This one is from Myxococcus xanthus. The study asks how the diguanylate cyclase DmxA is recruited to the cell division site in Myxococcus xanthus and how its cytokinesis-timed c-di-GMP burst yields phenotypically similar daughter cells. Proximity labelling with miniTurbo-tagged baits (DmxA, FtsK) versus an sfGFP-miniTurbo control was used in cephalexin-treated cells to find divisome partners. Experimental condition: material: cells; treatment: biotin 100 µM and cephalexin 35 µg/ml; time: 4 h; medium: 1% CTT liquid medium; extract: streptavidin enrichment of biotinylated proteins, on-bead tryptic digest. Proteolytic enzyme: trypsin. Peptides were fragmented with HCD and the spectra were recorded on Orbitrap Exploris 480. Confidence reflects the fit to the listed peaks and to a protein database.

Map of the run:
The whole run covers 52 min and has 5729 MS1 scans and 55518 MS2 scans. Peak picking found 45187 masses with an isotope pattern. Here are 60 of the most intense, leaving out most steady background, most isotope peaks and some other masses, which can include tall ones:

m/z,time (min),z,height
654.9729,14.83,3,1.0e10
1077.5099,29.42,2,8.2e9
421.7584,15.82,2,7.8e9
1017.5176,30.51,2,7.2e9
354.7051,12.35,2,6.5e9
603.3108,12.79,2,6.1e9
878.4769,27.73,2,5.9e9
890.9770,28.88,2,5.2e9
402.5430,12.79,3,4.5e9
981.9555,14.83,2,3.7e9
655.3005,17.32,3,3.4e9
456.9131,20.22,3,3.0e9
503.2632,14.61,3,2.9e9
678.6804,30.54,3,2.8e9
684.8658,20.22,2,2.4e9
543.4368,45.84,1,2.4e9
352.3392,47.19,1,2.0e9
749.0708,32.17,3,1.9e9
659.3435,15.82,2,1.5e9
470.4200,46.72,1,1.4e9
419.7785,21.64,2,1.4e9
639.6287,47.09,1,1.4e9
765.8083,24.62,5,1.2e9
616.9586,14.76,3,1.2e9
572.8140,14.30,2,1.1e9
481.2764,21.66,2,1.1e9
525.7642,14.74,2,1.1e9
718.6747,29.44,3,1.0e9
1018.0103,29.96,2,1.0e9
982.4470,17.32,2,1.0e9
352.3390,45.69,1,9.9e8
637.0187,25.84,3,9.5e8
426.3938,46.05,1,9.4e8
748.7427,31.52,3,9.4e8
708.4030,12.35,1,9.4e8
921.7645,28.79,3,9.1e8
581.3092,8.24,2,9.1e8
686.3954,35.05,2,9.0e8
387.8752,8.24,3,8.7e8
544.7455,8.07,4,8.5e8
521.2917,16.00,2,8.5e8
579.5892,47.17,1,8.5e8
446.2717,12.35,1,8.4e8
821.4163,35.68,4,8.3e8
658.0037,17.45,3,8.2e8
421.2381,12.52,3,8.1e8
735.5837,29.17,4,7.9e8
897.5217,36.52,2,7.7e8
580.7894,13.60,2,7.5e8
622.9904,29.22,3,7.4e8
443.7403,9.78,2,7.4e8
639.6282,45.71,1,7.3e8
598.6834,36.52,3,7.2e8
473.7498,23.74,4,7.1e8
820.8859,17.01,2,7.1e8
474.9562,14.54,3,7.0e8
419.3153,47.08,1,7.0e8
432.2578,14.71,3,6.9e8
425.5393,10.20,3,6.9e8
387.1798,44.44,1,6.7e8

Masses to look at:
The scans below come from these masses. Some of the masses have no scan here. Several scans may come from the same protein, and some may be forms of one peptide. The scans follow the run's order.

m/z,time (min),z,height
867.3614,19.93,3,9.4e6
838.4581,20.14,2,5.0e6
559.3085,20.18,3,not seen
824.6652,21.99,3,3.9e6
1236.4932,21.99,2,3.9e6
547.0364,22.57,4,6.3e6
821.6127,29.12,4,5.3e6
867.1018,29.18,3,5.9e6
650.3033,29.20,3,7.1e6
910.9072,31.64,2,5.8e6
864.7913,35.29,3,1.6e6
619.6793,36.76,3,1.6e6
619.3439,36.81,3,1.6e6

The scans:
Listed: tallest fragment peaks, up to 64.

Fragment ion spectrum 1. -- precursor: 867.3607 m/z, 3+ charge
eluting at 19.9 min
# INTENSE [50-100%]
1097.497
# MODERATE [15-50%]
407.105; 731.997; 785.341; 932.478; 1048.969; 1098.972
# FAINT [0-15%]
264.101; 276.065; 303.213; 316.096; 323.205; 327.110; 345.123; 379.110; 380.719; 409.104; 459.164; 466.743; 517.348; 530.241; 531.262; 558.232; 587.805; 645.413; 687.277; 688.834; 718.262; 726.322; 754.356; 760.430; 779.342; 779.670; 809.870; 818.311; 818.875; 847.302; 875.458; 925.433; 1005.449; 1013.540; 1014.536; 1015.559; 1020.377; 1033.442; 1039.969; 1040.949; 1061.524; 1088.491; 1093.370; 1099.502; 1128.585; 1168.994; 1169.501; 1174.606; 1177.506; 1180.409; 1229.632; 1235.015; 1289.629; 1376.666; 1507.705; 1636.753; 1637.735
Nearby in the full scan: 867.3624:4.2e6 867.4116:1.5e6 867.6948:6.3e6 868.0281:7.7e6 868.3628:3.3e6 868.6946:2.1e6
Interpretation: MDC[+57.0215]PSC[+57.0215]NVEMSDLEGDDQTLRK [0.99]
From: Transcription factor zinc-finger domain-containing protein (MXAN_4910, Q1D2Q6)
Fragment matches: 276.065 [internal-DC[+57.0215]], 303.213 [y2+], 323.205 [y5++], 327.110 [internal-C[+57.0215]PS-H2O], 345.123 [internal-C[+57.0215]PS], 379.110 [a3+], 380.719 [y6++], 407.105 [b3+], 459.164 [internal-PSC[+57.0215]N], 466.743 [y8++], 517.348 [y4+], 531.262 [y9++], 558.232 [internal-PSC[+57.0215]NV], 587.805 [y10++], 687.277 [internal-PSC[+57.0215]NVE], 688.834 [y12++], 731.997 [y19+++], 754.356 [y13++], 760.430 [y6+], 785.341 [y20+++], 809.870 [y14-H2O++], 818.875 [y14++], 875.458 [y7+], 925.433 [y16++], 932.478 [y8+], 1005.449 [y17++], 1039.969 [y18-H2O++], 1048.969 [y18++], 1061.524 [y9+], 1088.491 [y19-H2O++], 1093.370 [b9+], 1097.497 [y19++], 1168.994 [y20-NH3++], 1169.501 [y20-NH3++ 13C], 1174.606 [y10+], 1177.506 [y20++], 1235.015 [y21++], 1289.629 [y11+], 1376.666 [y12+], 1507.705 [y13+], 1636.753 [y14+]

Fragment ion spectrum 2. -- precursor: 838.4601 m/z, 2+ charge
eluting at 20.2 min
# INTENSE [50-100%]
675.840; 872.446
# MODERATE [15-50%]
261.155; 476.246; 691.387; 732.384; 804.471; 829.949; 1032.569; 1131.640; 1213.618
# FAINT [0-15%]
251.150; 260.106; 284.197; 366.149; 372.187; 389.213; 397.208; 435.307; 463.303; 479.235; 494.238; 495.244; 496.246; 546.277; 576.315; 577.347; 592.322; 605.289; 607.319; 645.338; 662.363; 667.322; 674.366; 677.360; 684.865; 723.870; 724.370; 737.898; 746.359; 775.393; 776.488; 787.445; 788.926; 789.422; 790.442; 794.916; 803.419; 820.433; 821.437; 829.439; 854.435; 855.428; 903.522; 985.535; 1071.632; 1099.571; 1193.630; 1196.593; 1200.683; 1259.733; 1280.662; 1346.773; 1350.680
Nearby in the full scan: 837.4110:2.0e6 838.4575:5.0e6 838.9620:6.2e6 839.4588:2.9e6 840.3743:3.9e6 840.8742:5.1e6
Interpretation: VLLHNNLPGLESQGGK [0.99]
From: Transcription factor zinc-finger domain-containing protein (MXAN_4910, Q1D2Q6)
Fragment matches: 251.150 [internal-LH], 261.155 [y3+], 366.149 [internal-HNN], 372.187 [y4-NH3+], 389.213 [y4+], 397.208 [internal-PGLE], 435.307 [a4+], 463.303 [b4+], 476.246 [y5+], 479.235 [internal-LHNN], 577.347 [b5+], 592.322 [b11-NH3++], 605.289 [y6+], 607.319 [y12++], 667.322 [y13-NH3++], 674.366 [b6-NH3+], 675.840 [y13++], 691.387 [b6+], 723.870 [y14-NH3++], 724.370 [y14-NH3++ 13C], 732.384 [y14++], 775.393 [y8+], 787.445 [b7-NH3+], 788.926 [y15++], 789.422 [y15++ 13C], 804.471 [b7+], 829.949 [precursor-NH3++], 854.435 [y9-H2O+], 855.428 [y9-NH3+], 872.446 [y9+], 985.535 [y10+], 1071.632 [b10+], 1099.571 [y11+], 1196.593 [y12-NH3+], 1200.683 [b11+], 1213.618 [y12+], 1350.680 [y13+]
Probably mixed in: AMGASKVELLTAGTTAR (2+), giving 260.106 [b3+], 645.338 [b7+], 677.360 [y7+], 790.442 [y8+], 903.522 [y9+], 1032.569 [y10+], 1131.640 [y11+], 1259.733 [y12+], 1346.773 [y13+]

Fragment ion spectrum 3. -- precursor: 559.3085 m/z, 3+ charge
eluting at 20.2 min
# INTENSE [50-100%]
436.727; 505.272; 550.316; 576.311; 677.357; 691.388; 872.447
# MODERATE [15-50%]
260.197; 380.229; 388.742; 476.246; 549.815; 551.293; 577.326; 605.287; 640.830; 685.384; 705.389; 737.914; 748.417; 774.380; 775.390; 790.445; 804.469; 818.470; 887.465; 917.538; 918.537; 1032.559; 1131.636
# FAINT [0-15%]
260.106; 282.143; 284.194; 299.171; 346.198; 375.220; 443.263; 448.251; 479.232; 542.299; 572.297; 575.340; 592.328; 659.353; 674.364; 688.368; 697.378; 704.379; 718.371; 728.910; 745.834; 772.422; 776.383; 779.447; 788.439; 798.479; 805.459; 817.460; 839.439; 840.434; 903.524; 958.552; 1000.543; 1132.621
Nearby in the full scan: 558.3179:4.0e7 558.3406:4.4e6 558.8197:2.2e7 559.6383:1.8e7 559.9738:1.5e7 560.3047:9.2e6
The same neutral mass as scan 2, at another charge and at about the same time. Shared peaks include that scan's b6+, b7+, y5+, y6+, y8+ and y9+.
Interpretation: VLLHNNLPGLESQGGK [0.90]
From: Transcription factor zinc-finger domain-containing protein (MXAN_4910, Q1D2Q6)
Fragment matches: 346.198 [b6++], 436.727 [y9++], 476.246 [y5+], 479.232 [internal-LHNN], 592.328 [b11-NH3++], 605.287 [y6+], 674.364 [b6-NH3+], 691.388 [b6+], 718.371 [y7+], 775.390 [y8+], 804.469 [b7+], 872.447 [y9+], 958.552 [b9+]
Probably mixed in: QAVLETVDLK (2+), giving 260.197 [y2+], 299.171 [b3+], 575.340 [y5+], 704.379 [y6+], 817.460 [y7+]

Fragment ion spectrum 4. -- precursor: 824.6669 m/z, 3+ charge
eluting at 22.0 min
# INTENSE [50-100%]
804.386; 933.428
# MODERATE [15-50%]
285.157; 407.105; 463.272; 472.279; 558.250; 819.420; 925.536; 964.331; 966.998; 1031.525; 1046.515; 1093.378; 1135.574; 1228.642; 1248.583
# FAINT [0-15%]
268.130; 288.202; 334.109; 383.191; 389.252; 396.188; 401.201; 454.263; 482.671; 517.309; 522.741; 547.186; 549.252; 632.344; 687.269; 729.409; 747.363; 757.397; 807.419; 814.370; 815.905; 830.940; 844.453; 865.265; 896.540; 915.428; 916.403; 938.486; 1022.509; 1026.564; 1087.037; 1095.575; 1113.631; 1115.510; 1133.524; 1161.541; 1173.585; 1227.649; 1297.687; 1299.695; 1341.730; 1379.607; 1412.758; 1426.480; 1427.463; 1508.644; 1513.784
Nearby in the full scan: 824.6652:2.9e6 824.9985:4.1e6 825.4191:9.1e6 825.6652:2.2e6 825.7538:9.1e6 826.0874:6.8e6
Compared with scan 1, the neutral mass is about 128.08 Da lighter. Recurring here: scan 1's b3+ and b9+. Moved by the same mass: that scan's y6+ to 632.344 (y5+ here), y7+ to 747.363 (y6+ here), y8+ to 804.386 (y7+ here), y9+ to 933.428 (y8+ here), y10+ to 1046.515 (y9+ here).
Interpretation: MDC[+57.0215]PSC[+57.0215]NVEMSDLEGDDQTLR [0.99]
From: Transcription factor zinc-finger domain-containing protein (MXAN_4910, Q1D2Q6)
Fragment matches: 288.202 [y2+], 334.109 [internal-MSD], 389.252 [y3+], 407.105 [b3+], 517.309 [y4+], 632.344 [y5+], 747.363 [y6+], 804.386 [y7+], 865.265 [b7+], 915.428 [y8-H2O+], 916.403 [y8-NH3+], 933.428 [y8+], 964.331 [b8+], 1046.515 [y9+], 1093.378 [b9+], 1161.541 [y10+], 1248.583 [y11+], 1379.607 [y12+], 1426.480 [b12+], 1508.644 [y13+]
Probably mixed in: QGVQEGSQFTALDSTPVEKPLDK (3+), giving 285.157 [b3+], 472.279 [y4+], 814.370 [b8+], 925.536 [y8+], 1133.524 [b11+], 1228.642 [y11+], 1341.730 [y12+], 1412.758 [y13+]

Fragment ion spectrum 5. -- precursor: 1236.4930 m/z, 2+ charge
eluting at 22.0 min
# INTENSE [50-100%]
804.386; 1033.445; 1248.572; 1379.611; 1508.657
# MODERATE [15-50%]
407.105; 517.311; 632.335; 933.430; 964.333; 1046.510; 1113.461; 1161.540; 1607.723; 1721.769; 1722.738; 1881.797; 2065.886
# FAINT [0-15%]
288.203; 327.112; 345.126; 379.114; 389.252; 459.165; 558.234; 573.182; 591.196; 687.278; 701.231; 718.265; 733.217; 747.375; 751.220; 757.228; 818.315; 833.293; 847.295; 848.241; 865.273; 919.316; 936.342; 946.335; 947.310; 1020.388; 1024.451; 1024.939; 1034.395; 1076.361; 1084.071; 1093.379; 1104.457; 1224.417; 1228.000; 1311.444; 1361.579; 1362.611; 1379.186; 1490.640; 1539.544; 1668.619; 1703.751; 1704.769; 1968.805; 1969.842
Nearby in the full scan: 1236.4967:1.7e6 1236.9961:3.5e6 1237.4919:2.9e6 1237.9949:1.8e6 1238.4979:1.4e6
The same neutral mass as scan 4, at another charge and at about the same time. Recurring here: scan 4's y5+, y7+, y8+, y9+, y10+, y11+, y12+ and y13+.
Interpretation: MDC[+57.0215]PSC[+57.0215]NVEMSDLEGDDQTLR [0.99]
From: Transcription factor zinc-finger domain-containing protein (MXAN_4910, Q1D2Q6)
Fragment matches: 288.203 [y2+], 327.112 [internal-C[+57.0215]PS-H2O], 345.126 [internal-C[+57.0215]PS], 379.114 [a3+], 389.252 [y3+], 407.105 [b3+], 459.165 [internal-PSC[+57.0215]N], 517.311 [y4+], 558.234 [internal-PSC[+57.0215]NV], 573.182 [b5-H2O+], 591.196 [b5+], 632.335 [y5+], 687.278 [internal-PSC[+57.0215]NVE], 733.217 [b6-H2O+], 751.220 [b6+], 804.386 [y7+], 848.241 [b7-NH3+], 865.273 [b7+], 933.430 [y8+], 936.342 [a8+], 947.310 [b8-NH3+], 964.333 [b8+], 1024.939 [y18-NH3++], 1033.445 [y18++], 1046.510 [y9+], 1093.379 [b9+], 1104.457 [y19-H2O++], 1113.461 [y19++], 1161.540 [y10+], 1224.417 [b10+], 1248.572 [y11+], 1311.444 [b11+], 1379.611 [y12+], 1490.640 [y13-H2O+], 1508.657 [y13+], 1607.723 [y14+], 1703.751 [y15-H2O+], 1704.769 [y15-H2O+ 13C], 1721.769 [y15+], 1881.797 [y16+], 2065.886 [y18+]

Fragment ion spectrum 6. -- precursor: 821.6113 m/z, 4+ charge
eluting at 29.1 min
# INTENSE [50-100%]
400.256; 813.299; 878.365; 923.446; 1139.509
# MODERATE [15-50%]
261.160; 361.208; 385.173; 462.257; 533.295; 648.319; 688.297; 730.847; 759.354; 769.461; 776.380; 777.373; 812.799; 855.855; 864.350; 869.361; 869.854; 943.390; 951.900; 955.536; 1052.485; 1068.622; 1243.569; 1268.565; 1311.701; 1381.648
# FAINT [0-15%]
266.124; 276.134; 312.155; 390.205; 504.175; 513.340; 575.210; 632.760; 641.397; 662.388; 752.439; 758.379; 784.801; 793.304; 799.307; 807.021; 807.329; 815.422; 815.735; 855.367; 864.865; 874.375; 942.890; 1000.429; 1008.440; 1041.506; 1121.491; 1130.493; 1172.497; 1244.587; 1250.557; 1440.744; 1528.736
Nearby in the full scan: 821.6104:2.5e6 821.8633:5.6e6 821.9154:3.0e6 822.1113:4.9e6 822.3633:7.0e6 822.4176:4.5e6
Interpretation: QHPLHYDTC[+57.0215]ESC[+57.0215]GGIFLESEFQDATDVK [0.90]
From: Transcription factor zinc-finger domain-containing protein (MXAN_4910, Q1D2Q6)
Fragment matches: 261.160 [internal-IF], 266.124 [b2+], 276.134 [internal-FQ], 361.208 [y3+], 390.205 [internal-FLE], 462.257 [y4+], 533.295 [y5+], 632.760 [b10-NH3++], 648.319 [y6+], 758.379 [b6-H2O+], 759.354 [b6-NH3+], 776.380 [b6+], 784.801 [b13-NH3++], 793.304 [b13++], 813.299 [b14-NH3++], 869.361 [b15-H2O++], 869.854 [b15-NH3++], 874.375 [b7-NH3+], 878.365 [b15++], 923.446 [y8+], 942.890 [b16-H2O++], 943.390 [b16-NH3++], 951.900 [b16++], 1008.440 [b17++], 1052.485 [y9+], 1139.509 [y10+], 1172.497 [b20-NH3++], 1250.557 [y11-H2O+], 1268.565 [y11+], 1381.648 [y12+]

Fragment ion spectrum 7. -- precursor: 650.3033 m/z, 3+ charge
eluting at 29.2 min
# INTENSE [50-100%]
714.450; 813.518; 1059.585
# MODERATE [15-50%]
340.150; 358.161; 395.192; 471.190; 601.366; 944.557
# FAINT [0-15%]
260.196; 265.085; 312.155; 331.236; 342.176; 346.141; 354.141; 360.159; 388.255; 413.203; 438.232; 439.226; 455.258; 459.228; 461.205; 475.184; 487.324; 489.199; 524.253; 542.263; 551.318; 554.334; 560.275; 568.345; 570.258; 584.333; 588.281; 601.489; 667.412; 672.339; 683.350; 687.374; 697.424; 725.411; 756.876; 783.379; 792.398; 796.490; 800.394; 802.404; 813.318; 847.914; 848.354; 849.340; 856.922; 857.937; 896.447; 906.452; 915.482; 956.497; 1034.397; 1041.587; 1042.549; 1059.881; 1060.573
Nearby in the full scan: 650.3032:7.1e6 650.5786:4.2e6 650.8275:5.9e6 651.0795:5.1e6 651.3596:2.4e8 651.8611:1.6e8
Interpretation: KC[+57.0215]GDC[+57.0215]GGLWIDVADLNR [0.90]
From: Transcription factor zinc-finger domain-containing protein (MXAN_4910, Q1D2Q6)
Fragment matches: 687.374 [y6+], 802.404 [y7+], 848.354 [b8+], 915.482 [y8+]

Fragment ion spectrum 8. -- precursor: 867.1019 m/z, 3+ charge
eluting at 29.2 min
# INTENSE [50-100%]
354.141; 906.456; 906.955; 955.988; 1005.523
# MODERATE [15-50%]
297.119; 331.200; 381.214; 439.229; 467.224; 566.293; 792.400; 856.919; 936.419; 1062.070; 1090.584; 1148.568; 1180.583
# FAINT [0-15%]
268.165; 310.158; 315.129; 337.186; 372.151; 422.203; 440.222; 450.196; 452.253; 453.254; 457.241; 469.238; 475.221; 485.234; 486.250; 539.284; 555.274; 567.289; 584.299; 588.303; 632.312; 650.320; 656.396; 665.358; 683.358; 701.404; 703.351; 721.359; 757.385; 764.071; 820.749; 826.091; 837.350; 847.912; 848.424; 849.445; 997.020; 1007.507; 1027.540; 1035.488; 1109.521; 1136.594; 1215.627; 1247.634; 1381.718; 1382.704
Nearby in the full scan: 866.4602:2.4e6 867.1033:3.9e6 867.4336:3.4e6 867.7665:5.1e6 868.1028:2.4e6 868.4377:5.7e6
Interpretation: no reliable match

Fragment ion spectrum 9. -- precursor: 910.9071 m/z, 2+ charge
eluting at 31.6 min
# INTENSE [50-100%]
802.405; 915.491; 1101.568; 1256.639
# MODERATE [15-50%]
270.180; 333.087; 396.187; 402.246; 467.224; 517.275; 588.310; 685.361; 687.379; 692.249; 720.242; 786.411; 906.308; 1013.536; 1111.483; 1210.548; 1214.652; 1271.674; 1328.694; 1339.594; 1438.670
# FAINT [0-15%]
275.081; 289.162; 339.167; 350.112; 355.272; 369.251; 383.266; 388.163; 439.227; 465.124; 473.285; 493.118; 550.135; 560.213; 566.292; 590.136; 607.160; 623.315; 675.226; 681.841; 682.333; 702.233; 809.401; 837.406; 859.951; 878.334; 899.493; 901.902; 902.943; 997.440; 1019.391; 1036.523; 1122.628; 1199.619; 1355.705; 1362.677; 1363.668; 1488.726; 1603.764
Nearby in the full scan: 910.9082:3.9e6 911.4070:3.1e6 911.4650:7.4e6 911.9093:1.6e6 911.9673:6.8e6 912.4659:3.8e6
Compared with scan 7, the neutral mass is about 128.09 Da lighter. The peaks in common include that scan's y6+, y7+ and y8+.
Interpretation: C[+57.0215]GDC[+57.0215]GGLWIDVADLNR [0.99]
From: Transcription factor zinc-finger domain-containing protein (MXAN_4910, Q1D2Q6)
Fragment matches: 275.081 [internal-C[+57.0215]GG], 289.162 [y2+], 333.087 [b3+], 388.163 [internal-C[+57.0215]GGL], 402.246 [y3+], 465.124 [a4+], 493.118 [b4+], 517.275 [y4+], 550.135 [b5+], 588.310 [y5+], 607.160 [b6+], 687.379 [y6+], 692.249 [a7+], 702.233 [b7-H2O+], 720.242 [b7+], 802.405 [y7+], 901.902 [precursor-H2O++], 915.491 [y8+], 1101.568 [y9+], 1214.652 [y10+], 1271.674 [y11+], 1328.694 [y12+], 1488.726 [y13+], 1603.764 [y14+]
Probably mixed in: IGVIVEVNC[+57.0215]ETDFVAR (2+), giving 270.180 [b3+], 383.266 [b4+], 837.406 [y7+], 997.440 [y8+], 1111.483 [y9+], 1210.548 [y10+], 1339.594 [y11+], 1438.670 [y12+]

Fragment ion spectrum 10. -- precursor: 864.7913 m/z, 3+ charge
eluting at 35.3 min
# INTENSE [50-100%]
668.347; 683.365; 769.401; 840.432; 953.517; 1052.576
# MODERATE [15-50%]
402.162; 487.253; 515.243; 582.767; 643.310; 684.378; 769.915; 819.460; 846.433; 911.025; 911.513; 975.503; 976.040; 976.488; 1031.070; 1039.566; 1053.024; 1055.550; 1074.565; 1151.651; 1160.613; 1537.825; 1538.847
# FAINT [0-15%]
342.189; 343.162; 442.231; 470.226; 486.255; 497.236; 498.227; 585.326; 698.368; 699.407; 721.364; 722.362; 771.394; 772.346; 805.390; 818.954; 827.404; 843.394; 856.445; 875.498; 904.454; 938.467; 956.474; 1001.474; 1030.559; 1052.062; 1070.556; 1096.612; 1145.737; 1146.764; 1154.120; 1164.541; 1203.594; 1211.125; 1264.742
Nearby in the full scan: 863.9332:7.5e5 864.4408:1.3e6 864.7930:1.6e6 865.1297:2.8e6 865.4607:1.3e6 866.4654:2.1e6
Interpretation: ATNDLQEALVGSELVVLATPSHATR [0.99]
From: Glycerol-3-phosphate dehydrogenase [NAD(P)+] (gpsA, Q1DCL2)
Fragment matches: 343.162 [internal-NDL], 402.162 [b4+], 442.231 [internal-LQEA], 487.253 [a5+], 497.236 [b5-H2O+], 498.227 [b5-NH3+], 515.243 [b5+], 643.310 [b6+], 668.347 [y6+], 769.401 [y7+], 772.346 [b7+], 818.954 [y16++], 819.460 [y16++ 13C], 840.432 [y8+], 843.394 [b8+], 875.498 [y17++], 911.025 [y18++], 938.467 [b9-H2O+], 953.517 [y9+], 956.474 [b9+], 1030.559 [y20-H2O++], 1031.070 [y20-NH3++], 1039.566 [y20++], 1052.576 [y10+], 1055.550 [b10+], 1151.651 [y11+], 1264.742 [y12+], 1537.825 [y15+]

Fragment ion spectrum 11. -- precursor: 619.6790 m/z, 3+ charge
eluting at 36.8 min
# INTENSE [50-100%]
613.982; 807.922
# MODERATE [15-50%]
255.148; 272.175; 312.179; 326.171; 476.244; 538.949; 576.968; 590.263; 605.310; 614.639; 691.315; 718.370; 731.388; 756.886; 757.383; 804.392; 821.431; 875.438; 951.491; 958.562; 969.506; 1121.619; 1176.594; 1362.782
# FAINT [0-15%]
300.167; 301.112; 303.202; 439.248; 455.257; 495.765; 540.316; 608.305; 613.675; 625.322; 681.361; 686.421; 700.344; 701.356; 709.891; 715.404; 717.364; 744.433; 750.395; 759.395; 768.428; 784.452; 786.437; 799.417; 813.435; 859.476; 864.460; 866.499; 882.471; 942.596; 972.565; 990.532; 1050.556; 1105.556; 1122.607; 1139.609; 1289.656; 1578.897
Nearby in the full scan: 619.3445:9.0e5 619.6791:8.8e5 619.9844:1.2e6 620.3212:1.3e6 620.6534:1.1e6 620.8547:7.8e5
Interpretation: KLPDILADMKEVAEGVK with an M+1 precursor [0.99]
From: Glycerol-3-phosphate dehydrogenase [NAD(P)+] (gpsA, Q1DCL2)
Fragment matches: 303.202 [y3+], 326.171 [internal-LPD], 495.765 [y9++], 538.949 [y15+++], 613.675 [precursor-NH3+++], 731.388 [y7+], 750.395 [y14-H2O++], 759.395 [y14++], 799.417 [y15-NH3++], 807.922 [y15++], 859.476 [y8+], 864.460 [y16++], 866.499 [b8+], 990.532 [y9+], 1105.556 [y10+], 1176.594 [y11+], 1289.656 [y12+]

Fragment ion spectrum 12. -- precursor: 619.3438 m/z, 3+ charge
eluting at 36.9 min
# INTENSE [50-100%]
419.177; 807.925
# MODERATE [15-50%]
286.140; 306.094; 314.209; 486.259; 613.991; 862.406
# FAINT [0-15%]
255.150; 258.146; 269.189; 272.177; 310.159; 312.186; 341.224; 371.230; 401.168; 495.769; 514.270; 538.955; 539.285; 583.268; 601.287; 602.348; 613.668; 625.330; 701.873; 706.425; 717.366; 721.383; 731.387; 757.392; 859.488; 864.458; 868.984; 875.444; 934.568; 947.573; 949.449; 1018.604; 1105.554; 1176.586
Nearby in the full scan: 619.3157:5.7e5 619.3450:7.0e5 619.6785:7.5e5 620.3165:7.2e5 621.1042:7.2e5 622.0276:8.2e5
Interpretation: KLPDILADMKEVAEGVK [0.99]
From: Glycerol-3-phosphate dehydrogenase [NAD(P)+] (gpsA, Q1DCL2)
Fragment matches: 286.140 [internal-EGV], 486.259 [y5-NH3+], 495.769 [y9++], 602.348 [y6+], 613.668 [precursor-NH3+++], 701.873 [y13++], 731.387 [y7+], 807.925 [y15++], 859.488 [y8+], 864.458 [y16++], 1105.554 [y10+], 1176.586 [y11+]

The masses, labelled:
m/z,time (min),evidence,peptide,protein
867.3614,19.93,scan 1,MDC[+57.0215]PSC[+57.0215]NVEMSDLEGDDQTLRK,Transcription factor zinc-finger domain-containing protein (Q1D2Q6)
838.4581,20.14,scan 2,VLLHNNLPGLESQGGK,Transcription factor zinc-finger domain-containing protein (Q1D2Q6)
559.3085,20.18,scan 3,VLLHNNLPGLESQGGK,Transcription factor zinc-finger domain-containing protein (Q1D2Q6)
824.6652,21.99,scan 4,MDC[+57.0215]PSC[+57.0215]NVEMSDLEGDDQTLR,Transcription factor zinc-finger domain-containing protein (Q1D2Q6)
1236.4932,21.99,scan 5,MDC[+57.0215]PSC[+57.0215]NVEMSDLEGDDQTLR,Transcription factor zinc-finger domain-containing protein (Q1D2Q6)
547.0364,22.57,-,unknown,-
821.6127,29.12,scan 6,QHPLHYDTC[+57.0215]ESC[+57.0215]GGIFLESEFQDATDVK,Transcription factor zinc-finger domain-containing protein (Q1D2Q6)
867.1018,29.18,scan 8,unknown,-
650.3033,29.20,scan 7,KC[+57.0215]GDC[+57.0215]GGLWIDVADLNR,Transcription factor zinc-finger domain-containing protein (Q1D2Q6)
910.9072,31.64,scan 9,C[+57.0215]GDC[+57.0215]GGLWIDVADLNR,Transcription factor zinc-finger domain-containing protein (Q1D2Q6)
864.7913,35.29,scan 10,ATNDLQEALVGSELVVLATPSHATR,gpsA
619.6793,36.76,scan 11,KLPDILADMKEVAEGVK with an M+1 precursor,gpsA
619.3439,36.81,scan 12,KLPDILADMKEVAEGVK,gpsA

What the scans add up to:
- Scans 1, 2, 3, 4, 5, 6, 7 and 9: 6 peptides of Transcription factor zinc-finger domain-containing protein (MXAN_4910, Q1D2Q6). These scans cover residues 1-54 and 80-107 of its 129 residues.
- Scans 10, 11 and 12: 2 peptides of Glycerol-3-phosphate dehydrogenase [NAD(P)+] (gpsA, Q1DCL2). These scans cover residues 60-84 and 268-284 of its 335 residues.